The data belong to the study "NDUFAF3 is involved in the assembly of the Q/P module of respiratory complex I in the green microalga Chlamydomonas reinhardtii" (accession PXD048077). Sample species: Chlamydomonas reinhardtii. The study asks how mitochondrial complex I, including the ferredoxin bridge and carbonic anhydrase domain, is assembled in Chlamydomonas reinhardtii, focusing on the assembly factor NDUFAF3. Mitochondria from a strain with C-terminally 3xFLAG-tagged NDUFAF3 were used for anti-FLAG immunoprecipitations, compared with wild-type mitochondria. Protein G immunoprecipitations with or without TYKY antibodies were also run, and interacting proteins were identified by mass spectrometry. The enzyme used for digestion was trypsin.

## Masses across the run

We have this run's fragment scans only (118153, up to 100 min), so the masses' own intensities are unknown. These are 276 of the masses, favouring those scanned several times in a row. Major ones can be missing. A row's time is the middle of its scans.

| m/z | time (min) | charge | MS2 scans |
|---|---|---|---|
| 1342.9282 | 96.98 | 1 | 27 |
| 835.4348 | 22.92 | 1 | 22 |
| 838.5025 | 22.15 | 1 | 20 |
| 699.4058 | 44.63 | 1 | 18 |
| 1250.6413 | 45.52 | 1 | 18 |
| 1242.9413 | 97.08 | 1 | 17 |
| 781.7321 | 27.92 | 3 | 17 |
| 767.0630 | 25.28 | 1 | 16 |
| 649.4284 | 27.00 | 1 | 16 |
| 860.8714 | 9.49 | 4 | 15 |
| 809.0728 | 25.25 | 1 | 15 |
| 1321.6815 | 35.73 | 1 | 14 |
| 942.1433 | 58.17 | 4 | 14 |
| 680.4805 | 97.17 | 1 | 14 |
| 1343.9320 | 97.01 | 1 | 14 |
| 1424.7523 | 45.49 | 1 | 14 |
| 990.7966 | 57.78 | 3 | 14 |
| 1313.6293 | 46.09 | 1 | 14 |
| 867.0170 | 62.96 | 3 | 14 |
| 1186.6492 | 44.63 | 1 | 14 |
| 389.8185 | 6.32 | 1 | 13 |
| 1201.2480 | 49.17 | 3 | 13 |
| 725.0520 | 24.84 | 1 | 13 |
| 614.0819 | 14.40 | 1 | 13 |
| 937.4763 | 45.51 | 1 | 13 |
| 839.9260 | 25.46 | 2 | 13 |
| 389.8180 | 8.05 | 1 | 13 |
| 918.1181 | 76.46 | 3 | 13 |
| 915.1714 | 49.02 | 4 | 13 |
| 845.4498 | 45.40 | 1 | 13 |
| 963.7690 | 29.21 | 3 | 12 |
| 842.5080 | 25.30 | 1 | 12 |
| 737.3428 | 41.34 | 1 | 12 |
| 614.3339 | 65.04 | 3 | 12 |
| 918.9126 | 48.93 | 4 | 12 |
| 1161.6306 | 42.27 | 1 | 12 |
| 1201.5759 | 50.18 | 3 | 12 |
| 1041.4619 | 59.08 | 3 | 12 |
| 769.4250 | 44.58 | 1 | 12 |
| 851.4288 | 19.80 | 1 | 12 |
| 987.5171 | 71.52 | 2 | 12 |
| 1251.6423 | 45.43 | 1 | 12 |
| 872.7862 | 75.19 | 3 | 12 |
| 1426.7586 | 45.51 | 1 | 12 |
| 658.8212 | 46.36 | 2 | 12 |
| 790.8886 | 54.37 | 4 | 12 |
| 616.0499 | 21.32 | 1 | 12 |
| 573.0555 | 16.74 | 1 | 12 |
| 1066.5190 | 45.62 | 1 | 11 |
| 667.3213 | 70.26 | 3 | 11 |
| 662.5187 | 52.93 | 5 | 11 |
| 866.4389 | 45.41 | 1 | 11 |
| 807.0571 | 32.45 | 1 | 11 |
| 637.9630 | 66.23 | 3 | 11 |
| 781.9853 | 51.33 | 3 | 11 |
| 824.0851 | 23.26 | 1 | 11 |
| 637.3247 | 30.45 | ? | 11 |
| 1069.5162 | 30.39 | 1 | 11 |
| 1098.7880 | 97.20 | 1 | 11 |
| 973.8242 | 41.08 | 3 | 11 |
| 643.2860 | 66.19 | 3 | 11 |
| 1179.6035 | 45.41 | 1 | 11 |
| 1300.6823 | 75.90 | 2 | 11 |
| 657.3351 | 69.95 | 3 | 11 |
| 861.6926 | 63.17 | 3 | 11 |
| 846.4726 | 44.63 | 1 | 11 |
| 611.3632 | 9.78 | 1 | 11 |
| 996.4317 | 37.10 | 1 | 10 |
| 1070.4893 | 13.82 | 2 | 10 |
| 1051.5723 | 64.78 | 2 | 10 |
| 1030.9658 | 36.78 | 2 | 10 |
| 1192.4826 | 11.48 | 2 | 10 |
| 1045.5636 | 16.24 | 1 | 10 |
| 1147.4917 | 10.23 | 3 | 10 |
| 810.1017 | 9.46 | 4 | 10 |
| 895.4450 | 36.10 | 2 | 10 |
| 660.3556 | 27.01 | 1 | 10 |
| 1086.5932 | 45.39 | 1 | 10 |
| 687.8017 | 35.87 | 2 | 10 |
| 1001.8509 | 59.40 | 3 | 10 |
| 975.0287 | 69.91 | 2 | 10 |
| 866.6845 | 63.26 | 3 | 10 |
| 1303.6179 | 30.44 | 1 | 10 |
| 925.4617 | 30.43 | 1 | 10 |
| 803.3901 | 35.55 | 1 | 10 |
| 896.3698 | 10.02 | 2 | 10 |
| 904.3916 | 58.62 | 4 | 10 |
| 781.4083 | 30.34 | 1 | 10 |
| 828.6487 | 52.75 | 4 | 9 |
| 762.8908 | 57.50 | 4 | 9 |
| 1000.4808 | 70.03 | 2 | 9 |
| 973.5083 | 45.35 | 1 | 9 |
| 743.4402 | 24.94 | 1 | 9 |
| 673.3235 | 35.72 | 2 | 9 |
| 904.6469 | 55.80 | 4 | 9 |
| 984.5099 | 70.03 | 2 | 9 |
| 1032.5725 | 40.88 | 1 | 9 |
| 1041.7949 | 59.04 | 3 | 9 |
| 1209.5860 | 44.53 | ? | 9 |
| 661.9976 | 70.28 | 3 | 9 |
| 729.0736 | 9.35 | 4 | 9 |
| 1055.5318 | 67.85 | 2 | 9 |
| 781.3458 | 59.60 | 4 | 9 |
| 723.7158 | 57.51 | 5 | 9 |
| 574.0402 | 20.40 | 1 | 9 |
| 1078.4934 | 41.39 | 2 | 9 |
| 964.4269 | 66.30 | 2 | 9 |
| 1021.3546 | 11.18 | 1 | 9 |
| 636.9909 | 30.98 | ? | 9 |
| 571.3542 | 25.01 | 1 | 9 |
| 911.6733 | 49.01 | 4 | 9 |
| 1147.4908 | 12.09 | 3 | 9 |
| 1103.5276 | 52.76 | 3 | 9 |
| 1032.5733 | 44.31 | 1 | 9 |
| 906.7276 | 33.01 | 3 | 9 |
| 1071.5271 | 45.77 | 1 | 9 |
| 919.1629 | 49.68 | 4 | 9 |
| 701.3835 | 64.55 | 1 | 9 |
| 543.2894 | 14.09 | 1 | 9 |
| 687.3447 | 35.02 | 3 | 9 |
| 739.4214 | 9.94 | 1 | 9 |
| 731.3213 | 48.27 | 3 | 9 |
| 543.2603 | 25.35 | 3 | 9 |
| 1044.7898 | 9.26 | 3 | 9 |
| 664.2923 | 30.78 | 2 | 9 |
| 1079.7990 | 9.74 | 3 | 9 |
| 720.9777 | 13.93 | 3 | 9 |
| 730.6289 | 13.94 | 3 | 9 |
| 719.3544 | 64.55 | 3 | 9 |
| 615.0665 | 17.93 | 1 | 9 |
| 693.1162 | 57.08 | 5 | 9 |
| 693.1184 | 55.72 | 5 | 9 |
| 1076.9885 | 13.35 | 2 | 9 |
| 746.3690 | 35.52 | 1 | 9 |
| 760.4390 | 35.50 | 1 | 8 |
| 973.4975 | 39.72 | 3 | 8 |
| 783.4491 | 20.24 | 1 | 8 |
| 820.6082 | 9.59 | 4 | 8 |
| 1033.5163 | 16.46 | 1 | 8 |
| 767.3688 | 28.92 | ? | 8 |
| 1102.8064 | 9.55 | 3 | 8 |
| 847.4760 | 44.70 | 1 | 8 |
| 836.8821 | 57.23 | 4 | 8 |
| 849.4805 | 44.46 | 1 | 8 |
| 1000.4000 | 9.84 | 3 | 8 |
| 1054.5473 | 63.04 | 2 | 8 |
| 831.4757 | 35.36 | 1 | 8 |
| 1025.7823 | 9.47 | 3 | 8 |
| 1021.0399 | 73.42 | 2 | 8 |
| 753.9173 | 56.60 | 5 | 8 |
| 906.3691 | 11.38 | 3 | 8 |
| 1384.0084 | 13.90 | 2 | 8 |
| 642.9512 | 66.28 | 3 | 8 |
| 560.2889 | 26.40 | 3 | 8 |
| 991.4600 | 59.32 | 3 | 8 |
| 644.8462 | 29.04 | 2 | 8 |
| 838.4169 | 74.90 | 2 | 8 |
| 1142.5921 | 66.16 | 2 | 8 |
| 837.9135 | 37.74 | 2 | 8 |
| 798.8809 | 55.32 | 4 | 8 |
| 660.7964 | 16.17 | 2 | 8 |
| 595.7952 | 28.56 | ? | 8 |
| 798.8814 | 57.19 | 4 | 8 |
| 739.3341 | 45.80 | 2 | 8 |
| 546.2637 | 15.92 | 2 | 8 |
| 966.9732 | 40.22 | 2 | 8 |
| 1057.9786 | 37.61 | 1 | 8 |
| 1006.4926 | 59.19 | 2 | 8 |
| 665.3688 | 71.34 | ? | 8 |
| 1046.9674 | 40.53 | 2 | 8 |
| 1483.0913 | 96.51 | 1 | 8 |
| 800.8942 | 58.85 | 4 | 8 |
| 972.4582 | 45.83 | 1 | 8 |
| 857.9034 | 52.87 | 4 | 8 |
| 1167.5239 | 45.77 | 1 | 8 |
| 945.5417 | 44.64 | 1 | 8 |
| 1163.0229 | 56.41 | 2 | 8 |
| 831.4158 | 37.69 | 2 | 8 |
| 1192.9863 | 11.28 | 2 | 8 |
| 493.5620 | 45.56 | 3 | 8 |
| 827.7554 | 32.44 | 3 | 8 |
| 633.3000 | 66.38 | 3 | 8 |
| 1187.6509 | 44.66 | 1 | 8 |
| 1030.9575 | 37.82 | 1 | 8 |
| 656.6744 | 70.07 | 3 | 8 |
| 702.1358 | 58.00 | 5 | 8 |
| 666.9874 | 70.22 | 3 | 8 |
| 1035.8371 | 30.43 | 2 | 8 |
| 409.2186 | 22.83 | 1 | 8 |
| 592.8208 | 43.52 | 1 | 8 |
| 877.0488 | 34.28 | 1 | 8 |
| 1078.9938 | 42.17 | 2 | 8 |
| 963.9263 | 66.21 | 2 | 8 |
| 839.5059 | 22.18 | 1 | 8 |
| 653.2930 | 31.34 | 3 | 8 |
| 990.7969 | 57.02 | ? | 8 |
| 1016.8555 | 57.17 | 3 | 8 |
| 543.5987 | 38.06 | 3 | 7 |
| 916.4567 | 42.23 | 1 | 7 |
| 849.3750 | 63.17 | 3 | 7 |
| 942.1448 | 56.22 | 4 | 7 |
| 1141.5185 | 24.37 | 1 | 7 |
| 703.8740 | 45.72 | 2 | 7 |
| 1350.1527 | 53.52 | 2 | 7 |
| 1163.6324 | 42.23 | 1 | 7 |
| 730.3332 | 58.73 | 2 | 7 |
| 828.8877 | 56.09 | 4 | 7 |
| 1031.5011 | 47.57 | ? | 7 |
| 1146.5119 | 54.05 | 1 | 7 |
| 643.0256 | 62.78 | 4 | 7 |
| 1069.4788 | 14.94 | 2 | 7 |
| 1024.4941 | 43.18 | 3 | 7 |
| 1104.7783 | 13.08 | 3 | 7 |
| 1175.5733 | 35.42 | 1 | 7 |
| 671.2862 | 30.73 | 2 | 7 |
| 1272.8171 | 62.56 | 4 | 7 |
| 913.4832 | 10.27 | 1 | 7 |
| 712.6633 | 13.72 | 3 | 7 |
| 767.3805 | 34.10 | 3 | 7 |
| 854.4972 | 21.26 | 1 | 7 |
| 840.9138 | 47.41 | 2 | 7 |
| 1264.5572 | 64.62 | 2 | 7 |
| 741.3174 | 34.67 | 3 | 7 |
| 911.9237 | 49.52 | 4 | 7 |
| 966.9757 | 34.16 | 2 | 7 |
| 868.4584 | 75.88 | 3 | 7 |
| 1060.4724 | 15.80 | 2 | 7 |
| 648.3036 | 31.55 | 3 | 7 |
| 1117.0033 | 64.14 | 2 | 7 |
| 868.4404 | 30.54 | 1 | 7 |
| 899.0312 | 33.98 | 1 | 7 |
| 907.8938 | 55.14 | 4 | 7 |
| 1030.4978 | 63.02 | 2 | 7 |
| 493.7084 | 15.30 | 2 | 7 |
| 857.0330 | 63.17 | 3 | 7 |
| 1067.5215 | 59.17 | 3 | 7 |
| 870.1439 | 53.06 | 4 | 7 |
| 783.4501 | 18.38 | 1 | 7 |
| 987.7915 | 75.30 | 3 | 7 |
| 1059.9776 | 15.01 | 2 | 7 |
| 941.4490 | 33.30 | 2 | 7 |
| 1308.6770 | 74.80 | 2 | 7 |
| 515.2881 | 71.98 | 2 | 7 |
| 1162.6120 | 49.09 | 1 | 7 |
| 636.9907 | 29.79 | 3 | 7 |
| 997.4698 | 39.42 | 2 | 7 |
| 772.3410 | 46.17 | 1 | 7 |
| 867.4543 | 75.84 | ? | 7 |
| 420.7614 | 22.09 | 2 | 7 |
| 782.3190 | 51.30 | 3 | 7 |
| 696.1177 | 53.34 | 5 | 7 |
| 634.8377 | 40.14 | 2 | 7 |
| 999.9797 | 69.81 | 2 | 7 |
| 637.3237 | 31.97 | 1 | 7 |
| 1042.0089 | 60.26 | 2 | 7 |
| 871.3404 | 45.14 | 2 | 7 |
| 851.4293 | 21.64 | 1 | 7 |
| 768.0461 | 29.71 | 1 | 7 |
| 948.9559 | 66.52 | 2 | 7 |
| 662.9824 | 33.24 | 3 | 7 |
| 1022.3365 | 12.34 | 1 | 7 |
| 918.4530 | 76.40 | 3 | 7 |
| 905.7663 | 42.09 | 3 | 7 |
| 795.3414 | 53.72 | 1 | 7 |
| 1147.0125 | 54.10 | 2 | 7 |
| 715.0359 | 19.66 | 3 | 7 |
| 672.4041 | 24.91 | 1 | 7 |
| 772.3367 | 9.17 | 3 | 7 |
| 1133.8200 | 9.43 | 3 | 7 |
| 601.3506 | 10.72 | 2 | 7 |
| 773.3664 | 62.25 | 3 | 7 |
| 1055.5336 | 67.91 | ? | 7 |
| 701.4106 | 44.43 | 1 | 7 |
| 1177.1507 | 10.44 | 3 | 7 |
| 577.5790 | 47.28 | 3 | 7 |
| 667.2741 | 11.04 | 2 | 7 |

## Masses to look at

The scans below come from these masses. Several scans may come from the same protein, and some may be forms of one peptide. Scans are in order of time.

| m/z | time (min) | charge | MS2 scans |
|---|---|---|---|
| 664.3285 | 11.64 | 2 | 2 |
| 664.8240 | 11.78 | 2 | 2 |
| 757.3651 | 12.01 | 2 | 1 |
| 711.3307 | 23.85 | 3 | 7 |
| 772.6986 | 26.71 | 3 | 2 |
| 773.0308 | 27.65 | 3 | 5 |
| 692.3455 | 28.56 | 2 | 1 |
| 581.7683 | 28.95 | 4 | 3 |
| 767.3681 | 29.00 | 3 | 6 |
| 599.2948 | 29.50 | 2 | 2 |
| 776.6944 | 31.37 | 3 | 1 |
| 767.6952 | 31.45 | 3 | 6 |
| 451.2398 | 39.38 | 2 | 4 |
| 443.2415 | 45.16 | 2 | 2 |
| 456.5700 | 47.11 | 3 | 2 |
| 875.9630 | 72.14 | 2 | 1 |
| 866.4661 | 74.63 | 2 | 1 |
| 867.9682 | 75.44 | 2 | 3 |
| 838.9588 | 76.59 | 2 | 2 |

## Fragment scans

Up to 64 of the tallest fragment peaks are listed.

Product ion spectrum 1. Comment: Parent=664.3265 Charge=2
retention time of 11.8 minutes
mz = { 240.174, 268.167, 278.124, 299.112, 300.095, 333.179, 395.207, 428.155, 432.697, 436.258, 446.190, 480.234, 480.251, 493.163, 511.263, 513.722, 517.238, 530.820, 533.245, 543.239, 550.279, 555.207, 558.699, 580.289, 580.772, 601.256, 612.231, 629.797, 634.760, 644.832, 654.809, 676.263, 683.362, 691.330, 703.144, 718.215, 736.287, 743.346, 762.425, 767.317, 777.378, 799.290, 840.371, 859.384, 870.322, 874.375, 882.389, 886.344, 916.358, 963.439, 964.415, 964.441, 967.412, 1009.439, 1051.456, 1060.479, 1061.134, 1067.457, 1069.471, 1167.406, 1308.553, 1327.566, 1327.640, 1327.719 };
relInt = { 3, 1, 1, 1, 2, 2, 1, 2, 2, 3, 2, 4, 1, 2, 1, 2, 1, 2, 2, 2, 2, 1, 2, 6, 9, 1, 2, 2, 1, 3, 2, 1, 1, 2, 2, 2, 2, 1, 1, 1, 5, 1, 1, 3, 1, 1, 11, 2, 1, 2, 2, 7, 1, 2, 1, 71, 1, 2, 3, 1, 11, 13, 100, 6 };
Sequence: APVPADSNSGVGEK (90%)
Ions assigned: 580.289 y12++, 777.378 y8, 436.258 b5, 240.174 a3, 963.439 y10, 333.179 y3, 268.167 b3, 480.251 internal PVPAD

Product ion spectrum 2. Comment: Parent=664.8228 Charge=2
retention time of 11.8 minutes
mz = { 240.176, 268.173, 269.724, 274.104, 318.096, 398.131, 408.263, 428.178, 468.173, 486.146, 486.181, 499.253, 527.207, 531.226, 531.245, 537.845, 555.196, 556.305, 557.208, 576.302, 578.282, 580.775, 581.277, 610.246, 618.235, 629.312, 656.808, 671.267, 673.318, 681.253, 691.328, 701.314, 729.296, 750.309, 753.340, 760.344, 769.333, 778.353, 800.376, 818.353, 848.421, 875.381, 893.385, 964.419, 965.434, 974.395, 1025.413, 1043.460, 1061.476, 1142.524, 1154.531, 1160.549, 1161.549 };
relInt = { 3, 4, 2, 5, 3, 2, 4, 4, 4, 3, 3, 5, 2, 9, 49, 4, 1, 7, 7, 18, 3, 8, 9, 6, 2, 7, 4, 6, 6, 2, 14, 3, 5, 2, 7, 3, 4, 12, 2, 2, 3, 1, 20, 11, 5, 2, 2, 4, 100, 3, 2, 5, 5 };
Relative to scan 1, the neutral mass is about 0.99 Da heavier. Shifted by that mass, divided by the ion's charge: that scan's y8 to 778.353, y10 to 964.419, y12++ to 580.775.
Sequence: APVPADSN[Deamidated]SGVGEK (99%)
Ions assigned: 1061.476 y11, 531.245 y11++, 893.385 y9, 576.302 y6, 691.328 y7, 778.353 y8, 964.419 y10, 581.277 y12++ M+1, 580.775 y12++, 629.312 y13++, 753.340 b8, 673.318 y7-H2O, 1161.549 y12 M+1, 274.104 internal ADS, 1160.549 y12, 1043.460 y11-H2O, 486.181 internal PADSN[Deamidated], 760.344 y8-H2O, 318.096 internal DSN[Deamidated], 1142.524 y12-H2O, 875.381 y9-H2O

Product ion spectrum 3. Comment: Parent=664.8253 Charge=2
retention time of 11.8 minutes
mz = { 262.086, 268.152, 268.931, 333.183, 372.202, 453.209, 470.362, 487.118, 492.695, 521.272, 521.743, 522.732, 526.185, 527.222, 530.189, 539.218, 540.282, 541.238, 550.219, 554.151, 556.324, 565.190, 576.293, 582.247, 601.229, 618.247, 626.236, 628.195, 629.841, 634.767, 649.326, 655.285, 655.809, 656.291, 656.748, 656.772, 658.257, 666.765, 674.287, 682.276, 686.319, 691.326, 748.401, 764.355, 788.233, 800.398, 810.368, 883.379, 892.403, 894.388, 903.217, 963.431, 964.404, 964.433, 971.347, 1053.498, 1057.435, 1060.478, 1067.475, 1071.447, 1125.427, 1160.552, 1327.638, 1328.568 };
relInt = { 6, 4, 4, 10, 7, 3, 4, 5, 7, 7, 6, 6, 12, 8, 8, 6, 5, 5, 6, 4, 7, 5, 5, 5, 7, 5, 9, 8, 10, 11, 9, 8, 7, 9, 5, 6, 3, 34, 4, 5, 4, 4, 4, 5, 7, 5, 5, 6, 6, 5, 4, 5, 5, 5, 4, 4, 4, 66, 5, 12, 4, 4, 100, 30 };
Sequence: APVPADSN[Deamidated]SGVGEK (30%); else another sequence or form (70%)
Ions assigned: 333.183 y3, 655.809 prec-H2O++, 522.732 y11-NH3++, 964.433 y10, 576.293 y6, 1160.552 y12, 674.287 y7-NH3, 1053.498 b12, 691.326 y7

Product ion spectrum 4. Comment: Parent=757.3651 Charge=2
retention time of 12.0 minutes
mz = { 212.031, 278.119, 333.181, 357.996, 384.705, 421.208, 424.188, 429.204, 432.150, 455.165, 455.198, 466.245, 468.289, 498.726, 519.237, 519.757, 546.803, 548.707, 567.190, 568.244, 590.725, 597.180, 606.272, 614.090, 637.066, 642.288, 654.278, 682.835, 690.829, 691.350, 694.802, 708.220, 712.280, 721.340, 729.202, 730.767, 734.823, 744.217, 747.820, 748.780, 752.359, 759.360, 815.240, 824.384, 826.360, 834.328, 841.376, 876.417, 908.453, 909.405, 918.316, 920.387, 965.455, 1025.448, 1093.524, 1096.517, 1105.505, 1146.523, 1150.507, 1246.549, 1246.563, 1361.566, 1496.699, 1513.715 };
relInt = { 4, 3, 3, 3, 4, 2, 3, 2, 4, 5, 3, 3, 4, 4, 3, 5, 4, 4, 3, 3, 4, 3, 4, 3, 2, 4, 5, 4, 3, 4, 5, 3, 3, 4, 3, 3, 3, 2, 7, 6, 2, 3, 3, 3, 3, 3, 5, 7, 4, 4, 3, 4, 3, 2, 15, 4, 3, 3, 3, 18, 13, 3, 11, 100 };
Sequence: APVPADSNSGVGEKAD (55%); else another sequence or form (45%)
Ions assigned: 1513.715 prec, 1246.549 y13, 876.417 y9, 690.829 b15++, 519.237 y5, 333.181 y3, 752.359 b8

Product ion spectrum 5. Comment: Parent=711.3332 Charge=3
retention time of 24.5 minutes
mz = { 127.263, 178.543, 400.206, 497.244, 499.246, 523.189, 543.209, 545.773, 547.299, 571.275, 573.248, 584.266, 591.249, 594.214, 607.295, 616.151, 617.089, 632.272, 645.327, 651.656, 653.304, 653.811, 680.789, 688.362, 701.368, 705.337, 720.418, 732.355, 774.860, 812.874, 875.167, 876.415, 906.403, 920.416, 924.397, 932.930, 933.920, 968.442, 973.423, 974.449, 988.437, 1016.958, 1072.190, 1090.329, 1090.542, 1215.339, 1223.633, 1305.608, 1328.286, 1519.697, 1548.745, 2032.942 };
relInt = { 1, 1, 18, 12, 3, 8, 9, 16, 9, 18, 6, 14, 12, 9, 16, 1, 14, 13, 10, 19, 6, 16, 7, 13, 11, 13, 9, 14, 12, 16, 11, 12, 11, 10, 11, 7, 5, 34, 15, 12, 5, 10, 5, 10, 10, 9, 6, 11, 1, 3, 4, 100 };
Sequence: VPADSNSGVGEKADEELMQR (90%)
Ions assigned: 2032.942 y19, 968.442 y18++, 571.275 b12++, 973.423 y8-H2O, 584.266 b6, 705.337 prec-H2O+++, 774.860 y14++, 906.403 b18-H2O++, 1305.608 y11, 924.397 y17-NH3++, 1016.958 y19++, 920.416 y7, 547.299 y4, 932.930 y17++, 653.304 y11++, 1548.745 y14

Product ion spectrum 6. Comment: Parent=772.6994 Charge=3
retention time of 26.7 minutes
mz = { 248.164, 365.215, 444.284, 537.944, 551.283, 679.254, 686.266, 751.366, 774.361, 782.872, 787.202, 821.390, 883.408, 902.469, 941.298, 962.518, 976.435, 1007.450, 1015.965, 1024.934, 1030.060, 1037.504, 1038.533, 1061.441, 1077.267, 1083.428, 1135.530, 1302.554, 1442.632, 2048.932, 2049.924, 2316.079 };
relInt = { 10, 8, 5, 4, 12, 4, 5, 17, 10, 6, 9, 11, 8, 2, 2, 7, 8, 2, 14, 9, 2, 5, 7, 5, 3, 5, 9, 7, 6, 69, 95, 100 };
Sequence: APVPADSNSGVGEKADEELM[Oxidation]QR (90%)
Ions assigned: 2316.079 prec, 2049.924 y19 M+1, 2048.932 y19, 751.366 prec-CH4SO+++, 1015.965 y19-H2O++, 551.283 b6, 821.390 y6, 774.361 y14-NH3++, 1135.530 y9, 883.408 y16++, 976.435 y18++, 365.215 b4, 782.872 y14++, 1007.450 y8

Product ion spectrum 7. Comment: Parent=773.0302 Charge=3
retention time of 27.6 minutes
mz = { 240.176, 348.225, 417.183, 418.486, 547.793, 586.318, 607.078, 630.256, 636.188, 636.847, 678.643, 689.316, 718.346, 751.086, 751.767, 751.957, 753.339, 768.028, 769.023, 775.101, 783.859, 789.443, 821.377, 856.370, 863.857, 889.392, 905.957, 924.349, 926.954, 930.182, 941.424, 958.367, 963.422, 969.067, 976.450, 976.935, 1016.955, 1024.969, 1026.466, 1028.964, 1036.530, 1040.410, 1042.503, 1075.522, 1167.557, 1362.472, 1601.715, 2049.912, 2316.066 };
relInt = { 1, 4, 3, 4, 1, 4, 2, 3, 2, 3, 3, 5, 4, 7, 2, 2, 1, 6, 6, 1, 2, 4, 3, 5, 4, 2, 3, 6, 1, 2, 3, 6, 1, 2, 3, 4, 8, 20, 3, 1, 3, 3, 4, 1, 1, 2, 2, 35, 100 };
Sequence: APVPADSNSGVGEKADEELM[Oxidation]QR as its M+1 isotope (30%); else APVPADSN[Deamidated]SGVGEKADEELM[Oxidation]QR (15%); else another sequence or form (55%)
Either deamidation, or the instrument picked a heavier isotope.
Ions assigned (top candidate): 2316.066 prec, 1024.969 y19++, 821.377 y6, 976.450 y18++

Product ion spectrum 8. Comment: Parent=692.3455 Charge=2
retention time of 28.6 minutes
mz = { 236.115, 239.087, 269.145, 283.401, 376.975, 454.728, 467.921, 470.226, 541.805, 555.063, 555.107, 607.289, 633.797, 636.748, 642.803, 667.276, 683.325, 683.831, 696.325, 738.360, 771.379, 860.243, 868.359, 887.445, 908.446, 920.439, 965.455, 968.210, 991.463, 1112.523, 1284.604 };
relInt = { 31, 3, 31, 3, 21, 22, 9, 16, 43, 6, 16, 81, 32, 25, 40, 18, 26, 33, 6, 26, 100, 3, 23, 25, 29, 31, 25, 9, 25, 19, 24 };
Sequence: VATFGH[Oxidation]QYAFAR (40%); else another sequence or form (60%)
Ions assigned: 607.289 y10++, 642.803 y11++, 683.831 prec-NH3++, 633.797 y11-H2O++, 920.439 b8, 908.446 y7, 683.325 prec-H2O++, 738.360 y6-NH3, 991.463 b9, 965.455 y8, 1284.604 y11, 454.728 y7++, 1112.523 y9

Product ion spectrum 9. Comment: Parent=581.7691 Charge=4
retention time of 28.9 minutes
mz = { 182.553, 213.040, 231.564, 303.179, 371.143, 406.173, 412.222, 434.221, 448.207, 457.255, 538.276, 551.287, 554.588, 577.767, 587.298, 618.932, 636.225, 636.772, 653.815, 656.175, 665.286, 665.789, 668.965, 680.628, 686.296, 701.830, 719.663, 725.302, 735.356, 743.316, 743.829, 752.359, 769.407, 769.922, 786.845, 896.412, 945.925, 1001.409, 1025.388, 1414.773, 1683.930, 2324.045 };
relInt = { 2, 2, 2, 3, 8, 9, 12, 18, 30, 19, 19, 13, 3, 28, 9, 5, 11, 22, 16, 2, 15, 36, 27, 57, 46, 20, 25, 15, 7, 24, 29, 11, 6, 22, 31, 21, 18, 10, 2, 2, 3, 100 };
Sequence: APVPADSNSGVGEKADEELMQR with an aluminium ion in place of three protons (+23.958 Da) (unlocalised) (40%); else another sequence or form (60%)
Ions assigned: 2324.045 prec, 686.296 y19+++, 786.845 y14++, 636.772 y10++, 896.412 b10, 434.221 y3, 945.925 b19++, 665.286 y11++, 551.287 b6, 752.359 b8, 303.179 y2

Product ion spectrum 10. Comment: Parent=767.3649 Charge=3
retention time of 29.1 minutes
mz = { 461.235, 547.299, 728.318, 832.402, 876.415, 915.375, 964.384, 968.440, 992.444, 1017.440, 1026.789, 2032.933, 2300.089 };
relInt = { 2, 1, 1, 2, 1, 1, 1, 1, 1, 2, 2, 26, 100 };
Compared with scan 5, this peptide measures about 168.10 Da heavier. Recurring here: scan 5's y4, y18++ and y19.
Sequence: APVPADSNSGVGEKADEELMQR (60%); else another sequence or form (40%)
Ions assigned: 2300.089 prec, 2032.933 y19, 968.440 y18++, 547.299 y4

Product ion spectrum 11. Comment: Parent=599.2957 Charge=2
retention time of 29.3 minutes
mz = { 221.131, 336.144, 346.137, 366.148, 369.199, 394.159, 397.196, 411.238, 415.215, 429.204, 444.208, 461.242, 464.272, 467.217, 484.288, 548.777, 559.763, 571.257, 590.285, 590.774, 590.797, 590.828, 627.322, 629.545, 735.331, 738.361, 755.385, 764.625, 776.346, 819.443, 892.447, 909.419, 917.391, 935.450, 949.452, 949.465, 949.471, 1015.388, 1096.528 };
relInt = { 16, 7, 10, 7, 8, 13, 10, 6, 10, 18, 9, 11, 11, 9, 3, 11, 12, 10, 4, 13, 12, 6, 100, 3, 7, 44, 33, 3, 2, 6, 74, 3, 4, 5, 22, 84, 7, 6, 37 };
Sequence: TFGHQYAFAR (99%)
Ions assigned: 627.322 y5, 949.465 y8, 892.447 y7, 738.361 y6-NH3, 1096.528 y9, 755.385 y6, 221.131 a2, 590.774 prec-NH3++, 548.777 y9++, 571.257 b5, 590.285 prec-H2O++

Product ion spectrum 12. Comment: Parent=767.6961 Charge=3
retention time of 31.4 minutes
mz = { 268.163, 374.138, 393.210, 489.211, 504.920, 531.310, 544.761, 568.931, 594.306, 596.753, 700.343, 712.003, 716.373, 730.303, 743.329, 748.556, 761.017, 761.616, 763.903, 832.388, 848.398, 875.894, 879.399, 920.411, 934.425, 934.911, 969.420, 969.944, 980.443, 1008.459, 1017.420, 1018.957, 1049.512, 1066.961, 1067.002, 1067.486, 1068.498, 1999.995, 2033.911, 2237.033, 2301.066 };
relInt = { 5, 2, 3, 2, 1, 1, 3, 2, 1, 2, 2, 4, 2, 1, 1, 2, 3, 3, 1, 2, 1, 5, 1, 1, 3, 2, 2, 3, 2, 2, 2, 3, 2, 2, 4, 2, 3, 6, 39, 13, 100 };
Sequence: APVPADSN[Deamidated]SGVGEKADEELMQR (65%); else another sequence or form (35%)
Ions assigned: 2301.066 prec, 2033.911 y19, 875.894 y16++, 268.163 b3, 1067.002 y20++, 934.425 b19++, 832.388 y15++, 1008.459 y19-H2O++, 879.399 b10-H2O, 920.411 y7

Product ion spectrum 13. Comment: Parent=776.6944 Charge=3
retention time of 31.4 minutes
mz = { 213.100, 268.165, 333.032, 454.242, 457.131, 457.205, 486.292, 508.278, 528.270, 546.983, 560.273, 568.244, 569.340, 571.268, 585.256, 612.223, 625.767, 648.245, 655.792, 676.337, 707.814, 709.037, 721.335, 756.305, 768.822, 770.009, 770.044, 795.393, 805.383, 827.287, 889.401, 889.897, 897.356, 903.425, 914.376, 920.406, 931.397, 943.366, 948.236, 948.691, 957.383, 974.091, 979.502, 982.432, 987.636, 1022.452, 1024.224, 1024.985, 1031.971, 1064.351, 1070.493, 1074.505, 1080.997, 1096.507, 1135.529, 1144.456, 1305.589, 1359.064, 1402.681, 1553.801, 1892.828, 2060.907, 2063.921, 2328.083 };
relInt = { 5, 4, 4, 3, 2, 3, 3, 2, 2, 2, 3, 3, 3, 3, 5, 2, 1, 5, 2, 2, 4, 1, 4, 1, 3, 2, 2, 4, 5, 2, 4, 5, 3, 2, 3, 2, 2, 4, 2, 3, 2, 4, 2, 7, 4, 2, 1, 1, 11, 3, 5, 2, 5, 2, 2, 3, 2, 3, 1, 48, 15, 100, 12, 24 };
Sequence: APVPADSNS[Formyl]GVGEKADEELMQR (20%); else APVPADS[Formyl]NSGVGEKADEELMQR (20%); else another sequence or form (60%)
The site of the modification is ambiguous.
Ions assigned (top candidate): 2060.907 y19, 1892.828 y17, 982.432 y18++, 889.897 y16++ M+1, 805.383 y6, 268.165 b3, 889.401 y16++, 560.273 y9++, 1022.452 y19-NH3++, 1305.589 y11, 920.406 y7, 676.337 y5

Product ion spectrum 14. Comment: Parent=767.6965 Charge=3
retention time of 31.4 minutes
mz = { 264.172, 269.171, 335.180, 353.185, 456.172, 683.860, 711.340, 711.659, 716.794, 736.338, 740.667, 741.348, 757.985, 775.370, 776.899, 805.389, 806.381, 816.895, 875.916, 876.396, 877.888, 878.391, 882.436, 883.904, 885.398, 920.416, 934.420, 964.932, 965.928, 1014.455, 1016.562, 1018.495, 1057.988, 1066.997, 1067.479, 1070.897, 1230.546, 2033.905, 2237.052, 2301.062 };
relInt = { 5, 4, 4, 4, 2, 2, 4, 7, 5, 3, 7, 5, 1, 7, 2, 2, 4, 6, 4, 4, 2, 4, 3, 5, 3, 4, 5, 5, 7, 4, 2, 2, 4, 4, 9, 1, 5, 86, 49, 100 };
Sequence: unassigned

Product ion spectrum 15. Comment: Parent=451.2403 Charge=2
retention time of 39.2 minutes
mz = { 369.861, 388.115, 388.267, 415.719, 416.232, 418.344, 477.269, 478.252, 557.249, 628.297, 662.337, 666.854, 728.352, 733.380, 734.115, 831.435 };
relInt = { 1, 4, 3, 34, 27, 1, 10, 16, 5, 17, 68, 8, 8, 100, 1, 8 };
Sequence: APAW[Oxidation]WVR (40%); else APAWW[Oxidation]VR (35%); else another sequence or form (25%)
The site of the modification is ambiguous.
Ions assigned (top candidate): 733.380 y5, 662.337 y4, 415.719 y6++, 628.297 b5, 557.249 internal PAW[Oxidation]W

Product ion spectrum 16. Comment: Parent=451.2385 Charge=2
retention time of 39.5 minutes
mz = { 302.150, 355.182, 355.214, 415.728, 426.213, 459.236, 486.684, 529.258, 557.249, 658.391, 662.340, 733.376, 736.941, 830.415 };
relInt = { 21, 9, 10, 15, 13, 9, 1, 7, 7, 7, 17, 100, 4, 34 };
Sequence: APAWW[Oxidation]VR (60%); else APAW[Oxidation]WVR (10%); else another sequence or form (30%)
The site of the modification is ambiguous.
Ions assigned (top candidate): 733.376 y5, 830.415 y6, 302.150 internal W[Oxidation]V, 662.340 y4, 426.213 b4, 459.236 y3-NH3, 557.249 internal PAWW[Oxidation]

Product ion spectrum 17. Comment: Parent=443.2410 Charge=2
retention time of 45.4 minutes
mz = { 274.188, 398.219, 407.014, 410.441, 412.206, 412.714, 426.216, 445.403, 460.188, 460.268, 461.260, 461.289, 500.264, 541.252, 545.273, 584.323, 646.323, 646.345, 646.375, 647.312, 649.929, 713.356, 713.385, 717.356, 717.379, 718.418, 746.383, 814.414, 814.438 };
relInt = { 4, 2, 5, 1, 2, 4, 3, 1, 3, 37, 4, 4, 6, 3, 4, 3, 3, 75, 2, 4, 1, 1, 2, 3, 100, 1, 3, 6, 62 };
Sequence: APAWWVR (99%)
Ions assigned: 717.379 y5, 646.345 y4, 814.438 y6, 460.268 y3, 274.188 y2, 426.216 b4, 398.219 a4

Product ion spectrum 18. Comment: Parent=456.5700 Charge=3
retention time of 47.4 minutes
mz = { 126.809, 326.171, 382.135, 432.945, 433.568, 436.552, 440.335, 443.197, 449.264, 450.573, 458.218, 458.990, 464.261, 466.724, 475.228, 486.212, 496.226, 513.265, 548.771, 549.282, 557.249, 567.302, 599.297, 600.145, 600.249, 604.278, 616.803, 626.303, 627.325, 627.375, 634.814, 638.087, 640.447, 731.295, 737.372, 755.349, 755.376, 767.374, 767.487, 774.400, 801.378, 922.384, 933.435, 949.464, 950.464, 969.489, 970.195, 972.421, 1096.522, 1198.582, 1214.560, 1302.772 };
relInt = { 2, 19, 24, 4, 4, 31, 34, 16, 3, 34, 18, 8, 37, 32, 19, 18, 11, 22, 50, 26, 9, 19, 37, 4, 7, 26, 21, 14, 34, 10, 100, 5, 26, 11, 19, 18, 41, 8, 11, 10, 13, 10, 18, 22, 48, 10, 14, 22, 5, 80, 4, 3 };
Relative to scan 11, this peptide measures about 170.11 Da heavier. Shared peaks include scan 11's y5, y6, y8, y9 and y9++.
Sequence: VATFGHQYAFAR (99%)
Ions assigned: 634.814 y11++, 548.771 y9++, 755.376 y6, 599.297 y10++, 464.261 y4, 627.325 y5, 466.724 y8-NH3++, 949.464 y8, 475.228 y8++, 486.212 internal GHQY, 626.303 y11-NH3++, 1096.522 y9

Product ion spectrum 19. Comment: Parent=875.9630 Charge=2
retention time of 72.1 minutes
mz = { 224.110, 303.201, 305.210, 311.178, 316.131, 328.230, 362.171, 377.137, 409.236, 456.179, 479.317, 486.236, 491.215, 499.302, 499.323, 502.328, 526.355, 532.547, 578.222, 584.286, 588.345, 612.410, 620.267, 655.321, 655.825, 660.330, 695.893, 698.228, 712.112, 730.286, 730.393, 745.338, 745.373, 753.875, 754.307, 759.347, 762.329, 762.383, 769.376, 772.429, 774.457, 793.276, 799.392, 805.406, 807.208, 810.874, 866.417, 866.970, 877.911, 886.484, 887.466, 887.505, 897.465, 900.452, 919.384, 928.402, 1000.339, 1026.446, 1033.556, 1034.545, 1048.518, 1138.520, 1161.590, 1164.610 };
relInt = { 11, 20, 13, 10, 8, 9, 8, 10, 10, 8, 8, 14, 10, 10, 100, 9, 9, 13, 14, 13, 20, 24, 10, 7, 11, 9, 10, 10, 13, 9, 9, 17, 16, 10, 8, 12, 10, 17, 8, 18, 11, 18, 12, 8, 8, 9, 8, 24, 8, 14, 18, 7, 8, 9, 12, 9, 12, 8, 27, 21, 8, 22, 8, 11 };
Sequence: LLTLM[Oxidation]EFNC[Carbamidomethyl]LPVVGK as its M+1 isotope (65%); else LLTLM[Oxidation]EFN[Deamidated]C[Carbamidomethyl]LPVVGK (20%)
Either deamidation, or the instrument picked a heavier isotope.
Ions assigned (top candidate): 499.323 y5, 1033.556 y9, 612.410 y6, 866.970 prec-NH3++, 1138.520 b9, 303.201 y3, 588.345 b5, 772.429 y7, 762.383 y13++, 886.484 y8, 655.825 y11++ M+1, 753.875 y13-NH3++, 491.215 internal TLM[Oxidation]E, 655.321 y11++

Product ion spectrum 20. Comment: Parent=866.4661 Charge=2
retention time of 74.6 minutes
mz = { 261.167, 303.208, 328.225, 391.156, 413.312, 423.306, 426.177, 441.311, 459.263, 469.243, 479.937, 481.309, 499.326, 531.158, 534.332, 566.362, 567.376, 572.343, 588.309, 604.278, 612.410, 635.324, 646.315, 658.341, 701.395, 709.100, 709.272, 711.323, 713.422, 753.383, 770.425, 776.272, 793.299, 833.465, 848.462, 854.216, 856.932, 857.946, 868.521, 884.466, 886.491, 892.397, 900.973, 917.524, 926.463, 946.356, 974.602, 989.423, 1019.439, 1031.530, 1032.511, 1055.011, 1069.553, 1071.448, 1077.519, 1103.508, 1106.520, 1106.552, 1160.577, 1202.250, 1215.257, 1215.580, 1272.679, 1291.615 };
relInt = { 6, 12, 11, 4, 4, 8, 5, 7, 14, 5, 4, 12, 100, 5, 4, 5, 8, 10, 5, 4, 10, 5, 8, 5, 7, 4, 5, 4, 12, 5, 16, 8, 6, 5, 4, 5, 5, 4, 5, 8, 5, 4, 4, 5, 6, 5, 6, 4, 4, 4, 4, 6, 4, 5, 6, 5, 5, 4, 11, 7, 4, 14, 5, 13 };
Sequence: LLTLM[Oxidation]E[Dehydrated]FNC[Carbamidomethyl]LPVVGK (85%); else another sequence or form (15%)
Ions assigned: 499.326 y5, 1215.580 b10-H2O, 1291.615 y11, 303.208 y3, 328.225 b3, 612.410 y6, 423.306 b4-H2O, 646.315 y11++, 441.311 b4, 1103.508 b9-NH3, 753.383 y13++, 886.491 y8, 413.312 a4, 857.946 prec-NH3++

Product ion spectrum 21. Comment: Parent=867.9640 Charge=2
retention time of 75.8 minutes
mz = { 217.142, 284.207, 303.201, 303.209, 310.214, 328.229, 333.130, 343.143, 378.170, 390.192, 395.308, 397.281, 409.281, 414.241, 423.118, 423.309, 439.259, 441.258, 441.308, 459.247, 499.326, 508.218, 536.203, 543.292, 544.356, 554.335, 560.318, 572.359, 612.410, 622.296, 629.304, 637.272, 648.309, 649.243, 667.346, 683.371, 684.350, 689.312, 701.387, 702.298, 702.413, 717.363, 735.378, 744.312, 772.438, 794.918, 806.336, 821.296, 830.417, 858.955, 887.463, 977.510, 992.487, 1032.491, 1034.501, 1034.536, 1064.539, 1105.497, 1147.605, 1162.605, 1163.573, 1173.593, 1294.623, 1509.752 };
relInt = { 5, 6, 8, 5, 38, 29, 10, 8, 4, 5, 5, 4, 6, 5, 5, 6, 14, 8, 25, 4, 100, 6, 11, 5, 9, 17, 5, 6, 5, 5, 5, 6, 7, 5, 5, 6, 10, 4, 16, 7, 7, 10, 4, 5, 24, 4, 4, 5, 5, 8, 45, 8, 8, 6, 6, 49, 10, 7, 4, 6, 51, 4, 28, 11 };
Compared with scan 20, the neutral mass is about 3.00 Da heavier. Recurring here: that scan's b3, b4, y3, y5 and y6. Moved by the same mass: that scan's y11 to 1294.623.
Sequence: LLTLMEFN[Deamidated]C[Carbamidomethyl]LPVVGK (99%)
Ions assigned: 499.326 y5, 1163.573 y10, 1034.536 y9, 887.463 y8, 310.214 b3-H2O, 328.229 b3, 1294.623 y11, 441.308 b4, 772.438 y7, 554.335 b5-H2O, 701.387 b6, 544.356 a5, 858.955 prec-H2O++, 303.201 y3, 1105.497 b9-H2O, 572.359 b5, 683.371 b6-H2O, 409.281 internal LPVV, 612.410 y6

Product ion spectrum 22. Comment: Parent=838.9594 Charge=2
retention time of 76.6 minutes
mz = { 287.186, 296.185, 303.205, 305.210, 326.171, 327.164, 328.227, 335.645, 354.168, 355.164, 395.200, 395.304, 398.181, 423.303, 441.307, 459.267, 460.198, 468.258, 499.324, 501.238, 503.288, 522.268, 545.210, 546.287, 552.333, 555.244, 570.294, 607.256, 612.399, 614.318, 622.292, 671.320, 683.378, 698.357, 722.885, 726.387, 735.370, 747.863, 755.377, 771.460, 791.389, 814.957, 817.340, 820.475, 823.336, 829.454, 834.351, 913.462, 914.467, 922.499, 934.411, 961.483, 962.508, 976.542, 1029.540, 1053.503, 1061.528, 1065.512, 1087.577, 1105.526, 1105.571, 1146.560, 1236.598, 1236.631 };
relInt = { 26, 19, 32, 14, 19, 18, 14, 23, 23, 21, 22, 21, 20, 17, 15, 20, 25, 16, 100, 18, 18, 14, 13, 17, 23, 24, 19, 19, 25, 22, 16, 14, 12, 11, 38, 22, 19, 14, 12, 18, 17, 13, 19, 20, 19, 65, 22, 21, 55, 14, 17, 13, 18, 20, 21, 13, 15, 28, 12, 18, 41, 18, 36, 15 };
Against scan 21, this peptide measures about 58.01 Da lighter. Shared peaks include that scan's b3, b4, y3, y5 and y6. Moved by the same mass: scan 21's y8 to 829.454, y9 to 976.542, y10 to 1105.571, y11 to 1236.598.
Sequence: LLTLMEFNCLPVVGK (99%)
Ions assigned: 499.324 y5, 829.454 y8, 1105.571 y10, 1236.598 y11, 303.205 y3, 1065.512 b9, 612.399 y6, 459.267 internal LTLM, 976.542 y9, 962.508 b8, 423.303 b4-H2O, 441.307 b4, 328.227 b3, 683.378 b6-H2O, 1087.577 y10-H2O

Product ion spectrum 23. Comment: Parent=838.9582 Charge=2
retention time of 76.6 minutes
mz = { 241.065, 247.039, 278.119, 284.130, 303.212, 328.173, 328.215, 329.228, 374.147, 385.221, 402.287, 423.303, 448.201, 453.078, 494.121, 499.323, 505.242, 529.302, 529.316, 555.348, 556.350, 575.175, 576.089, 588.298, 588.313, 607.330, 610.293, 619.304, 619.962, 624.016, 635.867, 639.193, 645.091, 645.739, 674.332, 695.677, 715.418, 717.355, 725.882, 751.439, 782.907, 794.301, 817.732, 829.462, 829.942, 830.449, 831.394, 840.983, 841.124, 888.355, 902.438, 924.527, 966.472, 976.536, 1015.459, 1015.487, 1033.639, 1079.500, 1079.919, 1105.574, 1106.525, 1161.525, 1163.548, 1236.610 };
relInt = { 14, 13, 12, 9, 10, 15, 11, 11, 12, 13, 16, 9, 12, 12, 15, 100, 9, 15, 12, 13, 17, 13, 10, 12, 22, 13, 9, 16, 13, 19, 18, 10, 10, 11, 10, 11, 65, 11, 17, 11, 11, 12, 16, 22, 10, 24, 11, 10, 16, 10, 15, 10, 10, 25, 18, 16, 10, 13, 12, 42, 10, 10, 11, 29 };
The same precursor as scan 22 and at about the same time. The peaks in common include that scan's y5, y8, y9, y10 and y11.
Sequence: LLTLMEFNCLPVVGK (99%)
Ions assigned: 499.323 y5, 715.418 y7, 1105.574 y10, 1236.610 y11, 976.536 y9, 830.449 prec-NH3++, 829.462 y8, 725.882 y13++, 717.355 y13-NH3++, 829.942 prec-H2O++, 423.303 b4-H2O, 610.293 y11-NH3++

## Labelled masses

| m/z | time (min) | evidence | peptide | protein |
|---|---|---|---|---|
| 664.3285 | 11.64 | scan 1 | APVPADSNSGVGEK | Uncharacterized protein (A0A2K3E093) |
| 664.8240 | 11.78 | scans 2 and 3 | APVPADSN[Deamidated]SGVGEK | Uncharacterized protein (A0A2K3E093) |
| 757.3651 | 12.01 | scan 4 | APVPADSNSGVGEKAD (uncertain) | Uncharacterized protein (A0A2K3E093), if the peptide is right |
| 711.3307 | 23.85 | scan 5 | VPADSNSGVGEKADEELMQR | Uncharacterized protein (A0A2K3E093) |
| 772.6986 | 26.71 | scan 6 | APVPADSNSGVGEKADEELM[Oxidation]QR | Uncharacterized protein (A0A2K3E093) |
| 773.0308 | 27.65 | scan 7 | APVPADSNSGVGEKADEELM[Oxidation]QR as its M+1 isotope (only a guess) | Uncharacterized protein (A0A2K3E093), if the peptide is right |
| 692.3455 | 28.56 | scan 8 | VATFGH[Oxidation]QYAFAR (only a guess) | Uncharacterized protein (A0A2K3E093), if the peptide is right |
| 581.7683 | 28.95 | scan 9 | APVPADSNSGVGEKADEELMQR + an aluminium ion in place of three protons (+23.958 Da) (site open) (only a guess) | Uncharacterized protein (A0A2K3E093), if the peptide is right |
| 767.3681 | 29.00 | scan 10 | APVPADSNSGVGEKADEELMQR (uncertain) | Uncharacterized protein (A0A2K3E093), if the peptide is right |
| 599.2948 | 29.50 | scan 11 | TFGHQYAFAR | Uncharacterized protein (A0A2K3E093) |
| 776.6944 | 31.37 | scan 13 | APVPADSNS[Formyl]GVGEKADEELMQR (only a guess) | Uncharacterized protein (A0A2K3E093), if the peptide is right |
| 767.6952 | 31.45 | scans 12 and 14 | APVPADSN[Deamidated]SGVGEKADEELMQR (uncertain) | Uncharacterized protein (A0A2K3E093), if the peptide is right |
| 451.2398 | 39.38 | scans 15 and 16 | APAWW[Oxidation]VR (uncertain) | Uncharacterized protein (A0A2K3E093), if the peptide is right |
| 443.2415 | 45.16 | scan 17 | APAWWVR | Uncharacterized protein (A0A2K3E093) |
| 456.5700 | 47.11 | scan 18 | VATFGHQYAFAR | Uncharacterized protein (A0A2K3E093) |
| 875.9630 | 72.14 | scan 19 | LLTLM[Oxidation]EFNC[Carbamidomethyl]LPVVGK as its M+1 isotope (uncertain) | Uncharacterized protein (A0A2K3E093) |
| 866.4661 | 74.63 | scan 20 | LLTLM[Oxidation]E[Dehydrated]FNC[Carbamidomethyl]LPVVGK | Uncharacterized protein (A0A2K3E093) |
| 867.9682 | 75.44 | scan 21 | LLTLMEFN[Deamidated]C[Carbamidomethyl]LPVVGK | Uncharacterized protein (A0A2K3E093) |
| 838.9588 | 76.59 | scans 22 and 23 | LLTLMEFNCLPVVGK | Uncharacterized protein (A0A2K3E093) |

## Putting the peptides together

- Scans 1, 2, 5, 6, 11, 17, 18, 19, 20, 21, 22 and 23: 7 peptides of Uncharacterized protein (CHLRE_02g077200v5, A0A2K3E093). These scans cover residues 119-152 and 216-237 of its 273 residues. Scans 3, 4, 7, 8, 9, 10, 12, 13, 15 and 16 may belong here too.